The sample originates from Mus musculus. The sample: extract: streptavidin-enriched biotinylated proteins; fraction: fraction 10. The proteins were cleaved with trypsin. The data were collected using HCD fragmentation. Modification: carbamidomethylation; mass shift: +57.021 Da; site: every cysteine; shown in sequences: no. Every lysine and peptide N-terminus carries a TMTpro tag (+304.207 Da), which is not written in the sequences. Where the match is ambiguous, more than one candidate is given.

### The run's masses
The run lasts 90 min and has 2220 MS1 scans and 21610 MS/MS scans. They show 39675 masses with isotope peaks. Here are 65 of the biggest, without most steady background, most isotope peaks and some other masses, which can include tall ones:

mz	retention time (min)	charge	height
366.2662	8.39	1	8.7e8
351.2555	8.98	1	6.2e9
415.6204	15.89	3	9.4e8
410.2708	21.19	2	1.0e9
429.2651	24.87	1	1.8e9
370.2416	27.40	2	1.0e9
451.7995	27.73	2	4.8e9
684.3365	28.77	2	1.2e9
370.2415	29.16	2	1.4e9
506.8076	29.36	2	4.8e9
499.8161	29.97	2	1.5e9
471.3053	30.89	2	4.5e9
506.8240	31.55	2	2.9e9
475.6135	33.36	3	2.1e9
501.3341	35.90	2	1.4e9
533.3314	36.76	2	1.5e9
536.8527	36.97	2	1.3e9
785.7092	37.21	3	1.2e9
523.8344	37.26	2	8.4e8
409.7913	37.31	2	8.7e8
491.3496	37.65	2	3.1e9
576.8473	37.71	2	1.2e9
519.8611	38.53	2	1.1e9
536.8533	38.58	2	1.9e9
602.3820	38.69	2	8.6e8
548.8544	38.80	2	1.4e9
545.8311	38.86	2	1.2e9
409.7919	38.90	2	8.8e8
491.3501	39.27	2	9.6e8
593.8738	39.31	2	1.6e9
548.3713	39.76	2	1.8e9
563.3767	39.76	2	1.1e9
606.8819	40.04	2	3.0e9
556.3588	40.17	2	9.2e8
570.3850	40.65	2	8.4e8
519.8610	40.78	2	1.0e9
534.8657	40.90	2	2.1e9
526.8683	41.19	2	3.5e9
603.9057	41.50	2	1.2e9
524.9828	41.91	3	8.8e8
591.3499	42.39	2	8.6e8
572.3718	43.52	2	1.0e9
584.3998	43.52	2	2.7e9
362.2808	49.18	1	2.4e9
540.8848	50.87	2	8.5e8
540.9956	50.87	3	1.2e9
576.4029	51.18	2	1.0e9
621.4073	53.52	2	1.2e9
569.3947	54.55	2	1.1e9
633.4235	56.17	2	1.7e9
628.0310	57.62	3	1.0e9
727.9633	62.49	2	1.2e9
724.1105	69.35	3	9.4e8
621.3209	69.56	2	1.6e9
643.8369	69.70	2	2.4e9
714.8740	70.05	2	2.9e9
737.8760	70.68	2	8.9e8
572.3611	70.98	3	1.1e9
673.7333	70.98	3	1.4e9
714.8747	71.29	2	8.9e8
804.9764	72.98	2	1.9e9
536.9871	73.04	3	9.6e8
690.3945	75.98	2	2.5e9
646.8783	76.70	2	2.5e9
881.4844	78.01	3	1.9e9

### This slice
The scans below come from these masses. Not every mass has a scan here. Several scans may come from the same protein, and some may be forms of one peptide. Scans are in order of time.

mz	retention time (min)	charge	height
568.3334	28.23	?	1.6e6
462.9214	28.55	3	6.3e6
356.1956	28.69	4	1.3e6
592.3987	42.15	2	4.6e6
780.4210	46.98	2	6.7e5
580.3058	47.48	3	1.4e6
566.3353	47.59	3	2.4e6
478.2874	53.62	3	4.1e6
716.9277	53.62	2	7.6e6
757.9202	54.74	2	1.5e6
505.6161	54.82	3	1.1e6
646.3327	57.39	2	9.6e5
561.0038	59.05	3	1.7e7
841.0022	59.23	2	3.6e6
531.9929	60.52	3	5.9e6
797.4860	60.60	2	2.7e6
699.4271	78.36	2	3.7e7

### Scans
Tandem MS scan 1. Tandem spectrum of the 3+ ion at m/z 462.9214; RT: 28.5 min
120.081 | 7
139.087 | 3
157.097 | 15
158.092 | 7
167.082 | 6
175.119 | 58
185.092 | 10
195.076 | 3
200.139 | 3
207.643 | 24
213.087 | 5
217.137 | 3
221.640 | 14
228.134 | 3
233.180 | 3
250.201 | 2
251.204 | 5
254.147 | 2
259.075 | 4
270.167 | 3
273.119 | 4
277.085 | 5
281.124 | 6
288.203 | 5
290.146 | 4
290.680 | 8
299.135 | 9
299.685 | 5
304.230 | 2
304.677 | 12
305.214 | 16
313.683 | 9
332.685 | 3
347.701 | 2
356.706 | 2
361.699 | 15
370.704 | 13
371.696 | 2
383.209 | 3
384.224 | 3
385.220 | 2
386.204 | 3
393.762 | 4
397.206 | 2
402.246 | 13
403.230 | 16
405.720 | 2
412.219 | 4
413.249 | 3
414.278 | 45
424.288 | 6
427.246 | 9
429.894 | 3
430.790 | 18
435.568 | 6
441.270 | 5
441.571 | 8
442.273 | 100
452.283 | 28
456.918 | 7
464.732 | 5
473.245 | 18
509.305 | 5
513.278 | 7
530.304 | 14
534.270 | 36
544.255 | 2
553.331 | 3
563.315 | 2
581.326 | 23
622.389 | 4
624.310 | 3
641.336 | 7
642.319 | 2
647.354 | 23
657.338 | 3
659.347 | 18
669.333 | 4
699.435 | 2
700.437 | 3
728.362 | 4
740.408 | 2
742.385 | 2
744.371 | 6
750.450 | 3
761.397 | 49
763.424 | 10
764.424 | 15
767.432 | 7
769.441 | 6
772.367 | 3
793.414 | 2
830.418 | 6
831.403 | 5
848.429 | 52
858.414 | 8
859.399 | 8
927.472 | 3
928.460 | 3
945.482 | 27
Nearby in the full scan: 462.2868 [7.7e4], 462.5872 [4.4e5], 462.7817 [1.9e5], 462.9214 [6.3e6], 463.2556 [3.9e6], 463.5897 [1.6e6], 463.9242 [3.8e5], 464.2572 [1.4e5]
Explained peaks: 175.12 y1 +R, 290.15 y2 +D, 403.23 y3 +L, 534.27 y4 +M, 647.35 y5 +L, 761.40 y6 +N, 848.43 y7 +S, 945.48 y8 +P, 473.25 y8 2+, 442.27 b1 +H, 221.64 b1 2+, 270.17 b2 2+ +P, 313.68 b3 2+ +S, 740.41 b4 +N, 370.70 b4 2+, 427.25 b5 2+ +L, 158.09 y1-NH3, 273.12 y2-NH3, 385.22 y3-H2O, 386.20 y3-NH3, 744.37 y6-NH3, 830.42 y7-H2O, 831.40 y7-NH3, 927.47 y8-H2O, 928.46 y8-NH3, 464.73 y8-NH3 2+, 304.68 b3-H2O 2+, 361.70 b4-H2O 2+, 414.28 a1, 456.92 precursor-H2O 3+, 157.10 int. PS-CO, 167.08 int. PS-H2O, 185.09 int. PS, 200.14 int. NL-CO, 228.13 int. NL, 281.12 int. PSN-H2O, 299.14 int. PSN, 412.22 int. PSNL, 305.21 cleaved tag
Candidate: HPSNLMLDR [very high, 99%]

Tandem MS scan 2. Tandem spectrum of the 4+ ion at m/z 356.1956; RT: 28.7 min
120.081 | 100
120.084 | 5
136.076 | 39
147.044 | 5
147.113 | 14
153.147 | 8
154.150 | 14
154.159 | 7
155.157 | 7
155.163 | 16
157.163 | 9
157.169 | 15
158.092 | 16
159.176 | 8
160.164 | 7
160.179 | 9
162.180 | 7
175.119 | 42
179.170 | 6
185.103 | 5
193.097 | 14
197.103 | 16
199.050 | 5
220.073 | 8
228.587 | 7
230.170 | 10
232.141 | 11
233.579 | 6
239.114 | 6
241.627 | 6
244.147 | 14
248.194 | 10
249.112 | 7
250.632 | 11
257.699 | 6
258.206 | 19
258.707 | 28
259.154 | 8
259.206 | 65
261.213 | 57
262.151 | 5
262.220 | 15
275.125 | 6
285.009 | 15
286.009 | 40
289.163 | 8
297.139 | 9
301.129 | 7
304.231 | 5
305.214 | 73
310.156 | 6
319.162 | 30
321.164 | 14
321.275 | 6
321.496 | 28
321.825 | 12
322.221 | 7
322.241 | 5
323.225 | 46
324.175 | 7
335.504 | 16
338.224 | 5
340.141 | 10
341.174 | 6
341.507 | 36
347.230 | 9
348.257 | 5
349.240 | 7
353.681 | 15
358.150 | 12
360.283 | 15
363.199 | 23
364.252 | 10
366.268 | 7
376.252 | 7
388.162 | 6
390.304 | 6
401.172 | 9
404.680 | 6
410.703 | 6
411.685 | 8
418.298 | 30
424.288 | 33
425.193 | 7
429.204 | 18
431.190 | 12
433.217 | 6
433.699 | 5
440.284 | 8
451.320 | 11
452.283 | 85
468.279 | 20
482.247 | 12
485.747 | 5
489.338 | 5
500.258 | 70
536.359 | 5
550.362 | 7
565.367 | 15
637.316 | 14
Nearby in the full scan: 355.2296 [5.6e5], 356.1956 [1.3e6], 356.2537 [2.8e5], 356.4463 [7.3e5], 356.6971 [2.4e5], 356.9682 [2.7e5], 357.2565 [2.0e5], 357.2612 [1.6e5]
Explained peaks: 175.12 y1 +R, 262.15 y2 +S, 363.20 y3 +T, 500.26 y4 +H, 250.63 y4 2+, 637.32 y5 +H, 319.16 y5 2+, 429.20 y7 2+ +GY, 485.75 y8 2+ +L, 452.28 b1 +F, 565.37 b2 +L, 158.09 y1-NH3, 482.25 y4-H2O, 241.63 y4-H2O 2+, 310.16 y5-H2O 2+, 424.29 a1, 358.15 int. GYH, 120.08 imm. F, 136.08 imm. Y, 305.21 cleaved tag
Candidate: FLGYHHTSR [very high, 99%]

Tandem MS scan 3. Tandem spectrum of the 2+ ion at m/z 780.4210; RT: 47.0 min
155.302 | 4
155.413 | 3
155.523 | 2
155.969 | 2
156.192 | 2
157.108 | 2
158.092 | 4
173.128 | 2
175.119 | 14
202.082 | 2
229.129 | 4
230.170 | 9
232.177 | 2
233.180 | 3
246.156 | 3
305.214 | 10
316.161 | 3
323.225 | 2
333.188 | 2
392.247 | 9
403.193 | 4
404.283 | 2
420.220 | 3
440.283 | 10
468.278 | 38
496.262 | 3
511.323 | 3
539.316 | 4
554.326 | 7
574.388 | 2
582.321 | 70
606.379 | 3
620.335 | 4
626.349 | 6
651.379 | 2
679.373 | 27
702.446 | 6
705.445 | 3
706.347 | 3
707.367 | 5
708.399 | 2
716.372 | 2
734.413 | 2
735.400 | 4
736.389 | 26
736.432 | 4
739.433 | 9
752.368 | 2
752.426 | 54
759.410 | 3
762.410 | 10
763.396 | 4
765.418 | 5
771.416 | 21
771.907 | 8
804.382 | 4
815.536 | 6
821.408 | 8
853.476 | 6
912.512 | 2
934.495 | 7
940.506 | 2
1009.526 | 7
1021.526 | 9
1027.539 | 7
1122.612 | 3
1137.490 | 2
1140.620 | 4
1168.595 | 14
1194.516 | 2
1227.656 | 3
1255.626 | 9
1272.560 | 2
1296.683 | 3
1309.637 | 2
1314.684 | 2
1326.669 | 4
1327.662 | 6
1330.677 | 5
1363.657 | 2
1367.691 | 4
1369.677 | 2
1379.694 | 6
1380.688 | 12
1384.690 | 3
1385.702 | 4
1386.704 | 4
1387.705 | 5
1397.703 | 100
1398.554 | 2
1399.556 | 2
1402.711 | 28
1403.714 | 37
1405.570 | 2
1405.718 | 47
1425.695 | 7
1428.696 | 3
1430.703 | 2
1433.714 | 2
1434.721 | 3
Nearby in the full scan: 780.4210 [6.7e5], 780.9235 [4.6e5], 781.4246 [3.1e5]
Explained peaks: 175.12 y1 +R, 246.16 y2 +A, 333.19 y3 +S, 420.22 y4 +S, 620.34 y6 +SI, 707.37 y7 +S, 821.41 y8 +N, 934.50 y9 +L, 1021.53 y10 +S, 1168.60 y11 +F, 392.25 b1 +S, 539.32 b2 +F, 626.35 b3 +S, 739.43 b4 +L, 853.48 b5 +N, 940.51 b6 +S, 1027.54 b7 +S, 1140.62 b8 +I, 1227.66 b9 +S, 1314.68 b10 +S, 157.11 y1-H2O, 158.09 y1-NH3, 229.13 y2-NH3, 316.16 y3-NH3, 403.19 y4-NH3, 804.38 y8-NH3, 1009.53 b7-H2O, 1122.61 b8-H2O, 1296.68 b10-H2O, 511.32 a2, 912.51 a6, 771.42 precursor-H2O 2+, 771.91 precursor-NH3 2+, 305.21 cleaved tag
Candidate: SFSLNSSISSAR [very high, 99%]

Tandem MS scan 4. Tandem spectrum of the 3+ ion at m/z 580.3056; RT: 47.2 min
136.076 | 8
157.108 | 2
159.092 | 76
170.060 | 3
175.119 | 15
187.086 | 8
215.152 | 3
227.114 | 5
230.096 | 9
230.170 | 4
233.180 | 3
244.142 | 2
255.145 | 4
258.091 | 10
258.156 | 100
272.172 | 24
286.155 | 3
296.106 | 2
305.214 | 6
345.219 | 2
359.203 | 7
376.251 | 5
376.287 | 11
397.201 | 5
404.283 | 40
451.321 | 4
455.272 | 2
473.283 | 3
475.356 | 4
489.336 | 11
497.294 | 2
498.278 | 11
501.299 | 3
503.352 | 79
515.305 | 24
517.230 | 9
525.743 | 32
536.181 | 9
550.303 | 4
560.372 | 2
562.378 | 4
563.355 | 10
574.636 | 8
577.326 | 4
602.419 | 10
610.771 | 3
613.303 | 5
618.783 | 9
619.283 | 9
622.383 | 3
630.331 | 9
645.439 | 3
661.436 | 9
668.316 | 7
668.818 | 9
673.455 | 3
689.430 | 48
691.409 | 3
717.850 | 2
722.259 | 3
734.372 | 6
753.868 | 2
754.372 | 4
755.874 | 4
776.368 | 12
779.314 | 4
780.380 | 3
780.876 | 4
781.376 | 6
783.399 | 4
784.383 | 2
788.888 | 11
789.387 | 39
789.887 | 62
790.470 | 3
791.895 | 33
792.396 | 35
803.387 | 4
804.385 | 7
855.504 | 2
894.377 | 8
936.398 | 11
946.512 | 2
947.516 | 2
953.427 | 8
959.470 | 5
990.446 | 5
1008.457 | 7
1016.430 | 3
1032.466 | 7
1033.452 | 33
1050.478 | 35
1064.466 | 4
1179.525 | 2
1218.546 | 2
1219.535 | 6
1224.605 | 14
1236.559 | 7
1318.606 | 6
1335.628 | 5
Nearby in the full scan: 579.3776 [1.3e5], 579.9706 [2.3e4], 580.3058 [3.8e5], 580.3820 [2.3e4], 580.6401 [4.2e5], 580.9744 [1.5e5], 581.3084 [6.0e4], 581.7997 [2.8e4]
Explained peaks: 175.12 y1 +R, 272.17 y2 +P, 515.31 y4 +SR, 258.16 y4 2+, 630.33 y5 +D, 397.20 y6 2+ +Y, 953.43 y7 +C, 1050.48 y8 +P, 525.74 y8 2+, 1236.56 y9 +W, 618.78 y9 2+, 1335.63 y10 +V, 668.32 y10 2+, 404.28 b1 +V, 503.35 b2 +V, 689.43 b3 +W, 946.51 b5 +PC, 1224.61 b7 +YD, 734.37 b9 2+ +SR, 157.11 y1-H2O, 255.15 y2-NH3, 497.29 y4-H2O, 498.28 y4-NH3, 613.30 y5-NH3, 776.37 y6-NH3, 936.40 y7-NH3, 1032.47 y8-H2O, 1033.45 y8-NH3, 517.23 y8-NH3 2+, 1218.55 y9-H2O, 1219.54 y9-NH3, 1318.61 y10-NH3, 376.29 a1, 475.36 a2, 661.44 a3, 230.10 int. PC-CO, 244.14 int. SR, 258.09 int. PC, 286.16 int. VW, 536.18 int. PCYD, 779.31 int. PCYDSR, 136.08 imm. Y, 159.09 imm. W, 305.21 cleaved tag, 619.28 y9 2+ 13C, 668.82 y10 2+ 13C, 947.52 b5 13C
Candidate: VVWPCYDSRPR [very high, 99%]

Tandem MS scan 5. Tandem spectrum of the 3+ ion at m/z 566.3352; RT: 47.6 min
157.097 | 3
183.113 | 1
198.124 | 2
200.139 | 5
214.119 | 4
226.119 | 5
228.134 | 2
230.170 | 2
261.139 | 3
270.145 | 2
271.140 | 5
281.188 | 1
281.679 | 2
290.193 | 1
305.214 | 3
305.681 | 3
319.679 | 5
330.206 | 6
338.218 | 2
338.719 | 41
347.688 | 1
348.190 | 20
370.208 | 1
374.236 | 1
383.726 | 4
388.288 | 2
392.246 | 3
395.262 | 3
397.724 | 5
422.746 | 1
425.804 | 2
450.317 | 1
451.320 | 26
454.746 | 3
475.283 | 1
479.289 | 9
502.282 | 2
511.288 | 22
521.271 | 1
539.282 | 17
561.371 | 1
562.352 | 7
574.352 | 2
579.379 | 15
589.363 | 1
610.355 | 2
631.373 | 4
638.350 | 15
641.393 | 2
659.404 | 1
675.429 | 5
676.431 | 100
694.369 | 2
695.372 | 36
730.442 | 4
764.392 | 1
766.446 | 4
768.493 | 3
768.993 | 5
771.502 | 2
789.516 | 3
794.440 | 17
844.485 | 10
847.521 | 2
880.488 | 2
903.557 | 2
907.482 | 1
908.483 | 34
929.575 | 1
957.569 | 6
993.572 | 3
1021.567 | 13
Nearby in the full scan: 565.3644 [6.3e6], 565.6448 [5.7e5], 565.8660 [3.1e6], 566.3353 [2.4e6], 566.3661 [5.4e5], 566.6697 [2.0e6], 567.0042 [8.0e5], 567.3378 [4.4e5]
Explained peaks: 451.32 y1 +K, 579.38 y2 +Q, 290.19 y2 2+, 676.43 y3 +P, 338.72 y3 2+, 789.52 y4 +L, 395.26 y4 2+, 903.56 y5 +N, 392.25 b1 +S, 539.28 b2 +M[Oxidation], 638.35 b3 +V, 695.37 b4 +G, 794.44 b5 +V, 908.48 b6 +N, 1021.57 b7 +L, 561.37 y2-H2O, 562.35 y2-NH3, 281.68 y2-NH3 2+, 659.40 y3-NH3, 330.21 y3-NH3 2+, 771.50 y4-H2O, 475.28 b2-CH4SO, 521.27 b2-H2O, 574.35 b3-CH4SO, 631.37 b4-CH4SO, 730.44 b5-CH4SO, 844.49 b6-CH4SO, 957.57 b7-CH4SO, 511.29 a2, 610.36 a3, 766.45 a5, 880.49 a6, 993.57 a7, 157.10 int. VG, 198.12 int. PQ-CO, 200.14 int. NL-CO, 214.12 int. VN, 226.12 int. PQ, 228.13 int. NL, 271.14 int. GVN, 370.21 int. VGVN, 305.21 cleaved tag
Candidate: SM[Oxidation]VGVNLPQK [very high, 99%]

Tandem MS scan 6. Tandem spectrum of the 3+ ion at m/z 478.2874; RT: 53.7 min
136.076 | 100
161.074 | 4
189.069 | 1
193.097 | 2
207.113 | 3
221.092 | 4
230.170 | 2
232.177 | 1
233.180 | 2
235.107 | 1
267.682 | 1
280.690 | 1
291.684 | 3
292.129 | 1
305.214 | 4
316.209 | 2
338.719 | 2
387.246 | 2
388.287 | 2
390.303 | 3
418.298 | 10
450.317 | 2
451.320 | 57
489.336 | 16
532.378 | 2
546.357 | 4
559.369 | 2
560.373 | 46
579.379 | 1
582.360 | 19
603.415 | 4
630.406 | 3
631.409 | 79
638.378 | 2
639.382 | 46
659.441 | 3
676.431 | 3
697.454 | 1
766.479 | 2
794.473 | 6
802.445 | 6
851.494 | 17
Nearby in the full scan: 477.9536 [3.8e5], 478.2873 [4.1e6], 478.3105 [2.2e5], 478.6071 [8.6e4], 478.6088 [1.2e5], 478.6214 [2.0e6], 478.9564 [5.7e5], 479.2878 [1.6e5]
Explained peaks: 451.32 y1 +K, 582.36 y2 +M, 291.68 y2 2+, 639.38 y3 +G, 802.45 y4 +Y, 418.30 b1 +L, 489.34 b2 +A, 560.37 b3 +A, 631.41 b4 +A, 794.47 b5 +Y, 851.49 b6 +G, 390.30 a1, 532.38 a3, 603.42 a4, 766.48 a5, 161.07 int. GM-CO, 189.07 int. GM, 193.10 int. YG-CO, 207.11 int. AY-CO, 221.09 int. YG, 235.11 int. AY, 292.13 int. AYG, 136.08 imm. Y, 305.21 cleaved tag
Candidate: LAAAYGMK [very high, 99%]

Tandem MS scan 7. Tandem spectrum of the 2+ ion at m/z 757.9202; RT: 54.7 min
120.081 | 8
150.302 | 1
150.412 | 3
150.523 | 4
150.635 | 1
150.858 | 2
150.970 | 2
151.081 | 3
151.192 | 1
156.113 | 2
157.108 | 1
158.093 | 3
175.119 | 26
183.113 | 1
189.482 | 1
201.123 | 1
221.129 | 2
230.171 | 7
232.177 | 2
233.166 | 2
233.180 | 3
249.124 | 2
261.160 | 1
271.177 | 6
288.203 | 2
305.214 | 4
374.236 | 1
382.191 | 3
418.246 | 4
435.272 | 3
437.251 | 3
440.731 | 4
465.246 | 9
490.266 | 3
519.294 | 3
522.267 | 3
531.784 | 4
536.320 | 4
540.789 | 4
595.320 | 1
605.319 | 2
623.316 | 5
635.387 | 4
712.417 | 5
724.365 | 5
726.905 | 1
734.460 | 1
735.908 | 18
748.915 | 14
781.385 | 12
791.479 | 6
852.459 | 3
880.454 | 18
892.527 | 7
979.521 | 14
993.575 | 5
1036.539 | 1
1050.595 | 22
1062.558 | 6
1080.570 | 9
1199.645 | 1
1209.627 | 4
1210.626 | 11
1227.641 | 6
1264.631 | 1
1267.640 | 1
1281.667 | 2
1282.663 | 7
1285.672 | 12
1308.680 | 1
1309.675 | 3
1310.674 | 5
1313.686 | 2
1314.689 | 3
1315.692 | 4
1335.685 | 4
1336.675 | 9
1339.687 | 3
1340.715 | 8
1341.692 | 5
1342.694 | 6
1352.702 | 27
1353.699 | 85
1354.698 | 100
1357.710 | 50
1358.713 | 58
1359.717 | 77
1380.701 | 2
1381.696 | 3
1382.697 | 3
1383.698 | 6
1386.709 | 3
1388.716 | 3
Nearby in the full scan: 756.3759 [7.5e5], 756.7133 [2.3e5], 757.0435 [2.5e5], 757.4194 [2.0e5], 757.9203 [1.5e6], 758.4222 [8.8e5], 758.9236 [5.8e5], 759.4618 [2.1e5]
Explained peaks: 175.12 y1 +R, 288.20 y2 +I, 435.27 y3 +F, 536.32 y4 +T, 635.39 y5 +V, 734.46 y6 +V, 791.48 y7 +G, 892.53 y8 +T, 993.58 y9 +T, 1050.60 y10 +G, 465.25 b1 +C, 522.27 b2 +G, 623.32 b3 +T, 724.37 b4 +T, 781.39 b5 +G, 880.45 b6 +V, 979.52 b7 +V, 1080.57 b8 +T, 1227.64 b9 +F, 1340.72 b10 +I, 157.11 y1-H2O, 158.09 y1-NH3, 271.18 y2-NH3, 418.25 y3-NH3, 519.29 y4-NH3, 1062.56 b8-H2O, 1209.63 b9-H2O, 437.25 a1, 595.32 a3, 852.46 a6, 1199.65 a9, 748.92 precursor-H2O 2+, 120.08 imm. F, 305.21 cleaved tag
Candidate: CGTTGVVTFIR [very high, 99%]

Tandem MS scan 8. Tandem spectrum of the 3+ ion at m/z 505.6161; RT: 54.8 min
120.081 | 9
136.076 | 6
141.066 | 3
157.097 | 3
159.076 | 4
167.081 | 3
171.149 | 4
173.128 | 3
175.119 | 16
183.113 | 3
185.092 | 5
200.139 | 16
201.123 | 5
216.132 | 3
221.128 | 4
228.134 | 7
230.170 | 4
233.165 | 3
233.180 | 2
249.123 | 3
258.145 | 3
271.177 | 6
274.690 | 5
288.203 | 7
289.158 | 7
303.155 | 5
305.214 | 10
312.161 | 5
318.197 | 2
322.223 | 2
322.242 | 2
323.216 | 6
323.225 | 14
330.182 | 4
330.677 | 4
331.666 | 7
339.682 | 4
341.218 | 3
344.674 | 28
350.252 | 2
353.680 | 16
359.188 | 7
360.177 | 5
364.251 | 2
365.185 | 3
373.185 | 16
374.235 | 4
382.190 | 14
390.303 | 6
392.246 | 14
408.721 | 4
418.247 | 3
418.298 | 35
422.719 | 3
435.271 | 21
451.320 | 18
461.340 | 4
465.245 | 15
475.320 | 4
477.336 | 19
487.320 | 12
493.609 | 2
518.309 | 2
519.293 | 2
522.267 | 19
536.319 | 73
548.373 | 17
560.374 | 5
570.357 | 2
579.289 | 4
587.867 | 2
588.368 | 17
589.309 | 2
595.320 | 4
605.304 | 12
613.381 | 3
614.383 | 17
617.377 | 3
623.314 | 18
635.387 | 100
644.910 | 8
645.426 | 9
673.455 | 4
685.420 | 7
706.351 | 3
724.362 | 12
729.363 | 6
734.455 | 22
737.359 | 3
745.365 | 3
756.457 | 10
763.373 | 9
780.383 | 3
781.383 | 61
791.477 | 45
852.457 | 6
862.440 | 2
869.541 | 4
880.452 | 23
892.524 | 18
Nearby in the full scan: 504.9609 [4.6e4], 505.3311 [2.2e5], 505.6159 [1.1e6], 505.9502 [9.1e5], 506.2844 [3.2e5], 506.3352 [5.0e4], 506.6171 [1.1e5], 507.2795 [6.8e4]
Same neutral mass as scan 7, at another charge and at about the same time. Recurring here: scan 7's y1, y2, y3, y4, y5, y6, y7 and y8.
Explained peaks: 175.12 y1 +R, 288.20 y2 +I, 435.27 y3 +F, 536.32 y4 +T, 635.39 y5 +V, 318.20 y5 2+, 734.46 y6 +V, 791.48 y7 +G, 892.52 y8 +T, 465.25 b1 +C, 522.27 b2 +G, 623.31 b3 +T, 724.36 b4 +T, 781.38 b5 +G, 880.45 b6 +V, 271.18 y2-NH3, 418.25 y3-NH3, 518.31 y4-H2O, 519.29 y4-NH3, 617.38 y5-H2O, 605.30 b3-H2O, 706.35 b4-H2O, 763.37 b5-H2O, 862.44 b6-H2O, 595.32 a3, 852.46 a6, 141.07 int. GT-H2O, 157.10 int. GV, 159.08 int. GT, 173.13 int. VT-CO, 183.11 int. VT-H2O, 201.12 int. VT, 221.13 int. TF-CO, 249.12 int. TF, 258.15 int. TGV, 120.08 imm. F, 305.21 cleaved tag
Candidate: CGTTGVVTFIR [very high, 99%]

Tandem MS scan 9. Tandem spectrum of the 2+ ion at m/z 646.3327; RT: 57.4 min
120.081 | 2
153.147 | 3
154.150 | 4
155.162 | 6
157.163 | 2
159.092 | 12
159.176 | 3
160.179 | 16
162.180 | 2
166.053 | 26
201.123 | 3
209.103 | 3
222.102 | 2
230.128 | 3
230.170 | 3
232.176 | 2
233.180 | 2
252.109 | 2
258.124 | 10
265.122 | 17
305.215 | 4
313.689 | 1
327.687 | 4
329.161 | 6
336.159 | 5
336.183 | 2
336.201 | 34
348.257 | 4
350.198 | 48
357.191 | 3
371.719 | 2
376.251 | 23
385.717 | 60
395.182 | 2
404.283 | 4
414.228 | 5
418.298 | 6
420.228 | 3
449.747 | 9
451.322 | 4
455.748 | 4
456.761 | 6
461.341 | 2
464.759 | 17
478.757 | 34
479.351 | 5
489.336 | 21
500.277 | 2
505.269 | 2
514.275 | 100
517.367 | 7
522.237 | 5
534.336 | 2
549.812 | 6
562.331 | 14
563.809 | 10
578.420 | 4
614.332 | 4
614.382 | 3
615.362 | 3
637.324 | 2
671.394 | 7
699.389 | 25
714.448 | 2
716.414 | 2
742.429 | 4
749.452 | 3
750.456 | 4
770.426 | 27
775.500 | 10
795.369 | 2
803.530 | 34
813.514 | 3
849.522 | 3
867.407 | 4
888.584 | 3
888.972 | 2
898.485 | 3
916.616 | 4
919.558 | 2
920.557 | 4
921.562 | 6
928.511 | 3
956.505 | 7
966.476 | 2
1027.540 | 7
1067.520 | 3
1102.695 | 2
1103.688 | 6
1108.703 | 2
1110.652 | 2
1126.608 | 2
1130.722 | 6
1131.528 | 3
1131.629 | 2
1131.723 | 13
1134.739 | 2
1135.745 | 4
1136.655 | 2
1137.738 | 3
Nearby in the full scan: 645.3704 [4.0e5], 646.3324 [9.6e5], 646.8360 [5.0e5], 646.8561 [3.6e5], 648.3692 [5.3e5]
Explained peaks: 166.05 y1 +M[Oxidation], 265.12 y2 +V, 336.16 y3 +A, 522.24 y4 +W, 376.25 b1 +A, 562.33 b2 +W, 699.39 b3 +H, 770.43 b4 +A, 385.72 b4 2+, 956.51 b5 +W, 478.76 b5 2+, 1027.54 b6 +A, 514.28 b6 2+, 1126.61 b7 +V, 563.81 b7 2+, 201.12 y2-CH4SO, 505.27 b6-H2O 2+, 348.26 a1, 534.34 a2, 671.39 a3, 742.43 a4, 928.51 a5, 614.33 precursor-CH4SO 2+, 637.32 precursor-H2O 2+, 209.10 int. HA, 230.13 int. AW-CO, 258.12 int. AW, 329.16 int. AWA, 357.19 int. WAV, 395.18 int. WHA, 159.09 imm. W, 305.22 cleaved tag
Candidate: AWHAWAVM[Oxidation] [very high, 99%]

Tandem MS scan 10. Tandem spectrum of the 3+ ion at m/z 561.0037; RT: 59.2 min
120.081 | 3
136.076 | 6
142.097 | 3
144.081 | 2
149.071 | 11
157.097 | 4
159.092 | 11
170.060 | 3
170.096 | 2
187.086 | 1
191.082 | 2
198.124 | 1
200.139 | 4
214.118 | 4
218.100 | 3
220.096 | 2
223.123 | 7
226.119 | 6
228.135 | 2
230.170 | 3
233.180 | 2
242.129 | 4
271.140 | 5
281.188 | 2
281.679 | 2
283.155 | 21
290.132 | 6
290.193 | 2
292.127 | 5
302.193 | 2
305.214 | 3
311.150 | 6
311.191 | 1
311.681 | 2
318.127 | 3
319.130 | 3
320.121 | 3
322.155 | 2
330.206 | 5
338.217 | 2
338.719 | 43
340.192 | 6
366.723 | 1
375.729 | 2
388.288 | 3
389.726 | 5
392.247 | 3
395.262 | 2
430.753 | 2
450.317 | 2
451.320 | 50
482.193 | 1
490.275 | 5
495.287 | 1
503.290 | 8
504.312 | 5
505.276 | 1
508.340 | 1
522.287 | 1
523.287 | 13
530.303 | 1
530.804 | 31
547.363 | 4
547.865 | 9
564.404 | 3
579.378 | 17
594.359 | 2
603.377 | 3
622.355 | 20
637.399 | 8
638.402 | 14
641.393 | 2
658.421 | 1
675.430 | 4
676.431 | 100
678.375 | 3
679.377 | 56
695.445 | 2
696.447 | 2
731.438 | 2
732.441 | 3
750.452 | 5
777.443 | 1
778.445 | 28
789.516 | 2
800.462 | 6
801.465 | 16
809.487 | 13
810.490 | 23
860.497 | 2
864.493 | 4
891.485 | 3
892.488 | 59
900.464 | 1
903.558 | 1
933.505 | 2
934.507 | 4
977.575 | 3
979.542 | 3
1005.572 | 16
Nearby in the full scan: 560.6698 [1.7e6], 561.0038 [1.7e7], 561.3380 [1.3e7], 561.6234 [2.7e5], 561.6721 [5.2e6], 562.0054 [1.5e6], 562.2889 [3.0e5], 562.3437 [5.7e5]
Relative to scan 5, this peptide measures about 15.99 Da lighter. Shared peaks include scan 5's y1, y2, y2 2+, y3, y3 2+, y4, y4 2+ and y5. Shifted by that mass: scan 5's b2 to 523.29, b3 to 622.36, b4 to 679.38, b5 to 778.45, b6 to 892.49.
Explained peaks: 451.32 y1 +K, 579.38 y2 +Q, 290.19 y2 2+, 676.43 y3 +P, 338.72 y3 2+, 789.52 y4 +L, 395.26 y4 2+, 903.56 y5 +N, 392.25 b1 +S, 523.29 b2 +M, 622.36 b3 +V, 679.38 b4 +G, 778.45 b5 +V, 892.49 b6 +N, 1005.57 b7 +L, 281.68 y2-NH3 2+, 658.42 y3-H2O, 330.21 y3-NH3 2+, 505.28 b2-H2O, 495.29 a2, 594.36 a3, 750.45 a5, 864.49 a6, 977.58 a7, 157.10 int. VG, 198.12 int. PQ-CO, 200.14 int. NL-CO, 214.12 int. VN, 226.12 int. PQ, 228.14 int. NL, 271.14 int. GVN, 305.21 cleaved tag
Candidate: SMVGVNLPQK [very high, 99%]

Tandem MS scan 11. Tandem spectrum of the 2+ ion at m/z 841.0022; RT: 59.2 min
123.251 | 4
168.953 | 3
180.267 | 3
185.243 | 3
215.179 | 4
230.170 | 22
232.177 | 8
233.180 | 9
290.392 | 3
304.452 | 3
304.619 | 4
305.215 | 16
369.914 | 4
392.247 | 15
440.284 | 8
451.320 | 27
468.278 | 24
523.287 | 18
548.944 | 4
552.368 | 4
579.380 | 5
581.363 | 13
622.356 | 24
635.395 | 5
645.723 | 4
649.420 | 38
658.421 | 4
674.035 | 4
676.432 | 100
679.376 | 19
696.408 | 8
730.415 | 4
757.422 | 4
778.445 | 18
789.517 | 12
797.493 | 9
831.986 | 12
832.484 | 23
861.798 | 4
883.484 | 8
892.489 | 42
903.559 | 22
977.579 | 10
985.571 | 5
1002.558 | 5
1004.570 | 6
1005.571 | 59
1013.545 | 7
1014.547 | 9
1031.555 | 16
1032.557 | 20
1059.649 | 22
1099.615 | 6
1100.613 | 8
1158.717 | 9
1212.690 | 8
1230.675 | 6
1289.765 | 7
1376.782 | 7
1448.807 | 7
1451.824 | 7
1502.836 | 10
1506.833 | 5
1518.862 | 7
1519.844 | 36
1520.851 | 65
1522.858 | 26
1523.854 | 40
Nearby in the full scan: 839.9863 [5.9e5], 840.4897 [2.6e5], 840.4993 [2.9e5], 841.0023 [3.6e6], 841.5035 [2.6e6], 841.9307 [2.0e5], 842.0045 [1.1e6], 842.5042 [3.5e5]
The same neutral mass as scan 10, at another charge and at about the same time. Shared peaks include that scan's b5, b6, b7, y1, y2, y3, y4 and y5.
Explained peaks: 451.32 y1 +K, 579.38 y2 +Q, 676.43 y3 +P, 789.52 y4 +L, 903.56 y5 +N, 1059.65 y7 +GV, 1158.72 y8 +V, 1289.77 y9 +M, 392.25 b1 +S, 523.29 b2 +M, 622.36 b3 +V, 679.38 b4 +G, 778.45 b5 +V, 892.49 b6 +N, 1005.57 b7 +L, 1230.68 b9 +PQ, 658.42 y3-H2O, 977.58 a7, 832.48 precursor-NH3 2+, 305.22 cleaved tag
Candidate: SMVGVNLPQK [very high, 99%]

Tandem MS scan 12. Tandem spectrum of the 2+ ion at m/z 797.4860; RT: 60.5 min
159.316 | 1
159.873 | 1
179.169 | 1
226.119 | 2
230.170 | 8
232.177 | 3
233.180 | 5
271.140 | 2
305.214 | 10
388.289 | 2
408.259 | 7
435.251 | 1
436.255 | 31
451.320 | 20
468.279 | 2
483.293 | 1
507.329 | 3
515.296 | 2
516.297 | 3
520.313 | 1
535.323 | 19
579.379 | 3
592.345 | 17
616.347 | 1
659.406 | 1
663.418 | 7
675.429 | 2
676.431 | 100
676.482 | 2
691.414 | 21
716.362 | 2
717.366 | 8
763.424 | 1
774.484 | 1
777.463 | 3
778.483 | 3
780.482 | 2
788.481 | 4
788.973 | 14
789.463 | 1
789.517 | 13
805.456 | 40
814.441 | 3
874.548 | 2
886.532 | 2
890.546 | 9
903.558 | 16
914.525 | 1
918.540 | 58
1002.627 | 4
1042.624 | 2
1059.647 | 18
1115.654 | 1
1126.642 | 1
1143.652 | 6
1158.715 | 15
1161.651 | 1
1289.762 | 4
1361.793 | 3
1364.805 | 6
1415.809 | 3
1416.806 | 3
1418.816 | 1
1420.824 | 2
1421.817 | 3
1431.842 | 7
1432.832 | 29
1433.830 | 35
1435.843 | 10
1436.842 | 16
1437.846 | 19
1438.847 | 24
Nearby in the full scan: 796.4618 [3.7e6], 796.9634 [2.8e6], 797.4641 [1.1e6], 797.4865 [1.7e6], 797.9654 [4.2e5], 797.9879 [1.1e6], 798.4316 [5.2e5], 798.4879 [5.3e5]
Compared with scan 10, this peptide measures about 87.03 Da lighter. The peaks in common include scan 10's y1, y2, y3, y4 and y5. Moved by the same mass: scan 10's b2 to 436.26 (b1 here), b3 to 535.32 (b2 here), b4 to 592.35 (b3 here), b5 to 691.41 (b4 here), b6 to 805.46 (b5 here).
Explained peaks: 451.32 y1 +K, 579.38 y2 +Q, 676.43 y3 +P, 789.52 y4 +L, 903.56 y5 +N, 1002.63 y6 +V, 1059.65 y7 +G, 1158.72 y8 +V, 436.26 b1 +M, 535.32 b2 +V, 592.35 b3 +G, 691.41 b4 +V, 805.46 b5 +N, 918.54 b6 +L, 1143.65 b8 +PQ, 659.41 y3-NH3, 886.53 y5-NH3, 1042.62 y7-NH3, 408.26 a1, 507.33 a2, 663.42 a4, 777.46 a5, 890.55 a6, 1115.65 a8, 788.48 precursor-H2O 2+, 788.97 precursor-NH3 2+, 226.12 int. PQ, 271.14 int. GVN, 305.21 cleaved tag
Candidate: MVGVNLPQK [very high, 99%]

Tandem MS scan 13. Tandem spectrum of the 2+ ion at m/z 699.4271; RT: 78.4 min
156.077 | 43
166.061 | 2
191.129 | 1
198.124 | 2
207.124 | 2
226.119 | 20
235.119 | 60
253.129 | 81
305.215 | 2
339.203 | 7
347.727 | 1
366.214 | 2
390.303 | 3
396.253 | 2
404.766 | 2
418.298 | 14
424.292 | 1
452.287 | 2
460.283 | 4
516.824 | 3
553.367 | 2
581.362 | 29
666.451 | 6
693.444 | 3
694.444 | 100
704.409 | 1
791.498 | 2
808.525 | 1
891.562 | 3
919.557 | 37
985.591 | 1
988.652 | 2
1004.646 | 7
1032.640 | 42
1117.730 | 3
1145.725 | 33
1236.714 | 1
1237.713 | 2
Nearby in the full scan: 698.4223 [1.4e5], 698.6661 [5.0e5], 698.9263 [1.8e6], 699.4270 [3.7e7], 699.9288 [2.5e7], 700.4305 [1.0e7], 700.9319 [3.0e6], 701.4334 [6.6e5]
Explained peaks: 156.08 y1 +H, 253.13 y2 +P, 366.21 y3 +I, 704.41 y6 +PQL, 418.30 b1 +L, 581.36 b2 +Y, 694.44 b3 +L, 791.50 b4 +P, 919.56 b5 +Q, 1032.64 b6 +L, 1145.73 b7 +I, 235.12 y2-H2O, 390.30 a1, 553.37 a2, 666.45 a3, 891.56 a5, 1004.65 a6, 1117.73 a7, 198.12 int. PQ-CO, 226.12 int. PQ, 339.20 int. LPQ, 452.29 int. LPQL, 305.22 cleaved tag
Candidate: LYLPQLIPH [very high, 99%]

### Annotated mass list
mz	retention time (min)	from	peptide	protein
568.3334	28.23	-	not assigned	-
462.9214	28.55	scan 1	HPSNLMLDR	Mtor
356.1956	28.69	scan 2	FLGYHHTSR	Sbf1
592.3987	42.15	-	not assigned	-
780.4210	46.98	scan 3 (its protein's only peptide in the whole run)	SFSLNSSISSAR	Map2 (rests on one peptide)
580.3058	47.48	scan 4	VVWPCYDSRPR	Sbf1
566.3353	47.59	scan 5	SM[Oxidation]VGVNLPQK	Pgk1
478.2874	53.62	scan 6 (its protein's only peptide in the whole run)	LAAAYGMK	Rab39b (rests on one peptide)
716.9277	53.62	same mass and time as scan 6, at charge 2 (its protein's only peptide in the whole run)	LAAAYGMK	Rab39b (rests on one peptide)
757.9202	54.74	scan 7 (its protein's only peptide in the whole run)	CGTTGVVTFIR	Ppm1e (rests on one peptide)
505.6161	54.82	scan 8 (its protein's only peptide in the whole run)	CGTTGVVTFIR	Ppm1e (rests on one peptide)
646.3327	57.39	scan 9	AWHAWAVM[Oxidation]	Mtor
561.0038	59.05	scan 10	SMVGVNLPQK	Pgk1
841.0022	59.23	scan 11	SMVGVNLPQK	Pgk1
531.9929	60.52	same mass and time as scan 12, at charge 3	MVGVNLPQK	Pgk1
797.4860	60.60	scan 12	MVGVNLPQK	Pgk1
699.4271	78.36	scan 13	LYLPQLIPH	Mtor

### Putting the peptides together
- Scans 1, 9 and 13: 3 peptides of Serine/threonine-protein kinase mTOR (Mtor, Q9JLN9). These scans cover residues 1069-1077, 1789-1796 and 2340-2348 of its 2549 residues.
- Scans 2 and 4: 2 peptides of Myotubularin-related protein 5 (Sbf1, Q6ZPE2). These scans cover residues 1510-1518 and 1634-1644 of its 1867 residues.
- Scans 5, 10, 11 and 12: 2 peptides of Phosphoglycerate kinase 1 (Pgk1, P09411). These scans cover residues 175-184 of its 417 residues.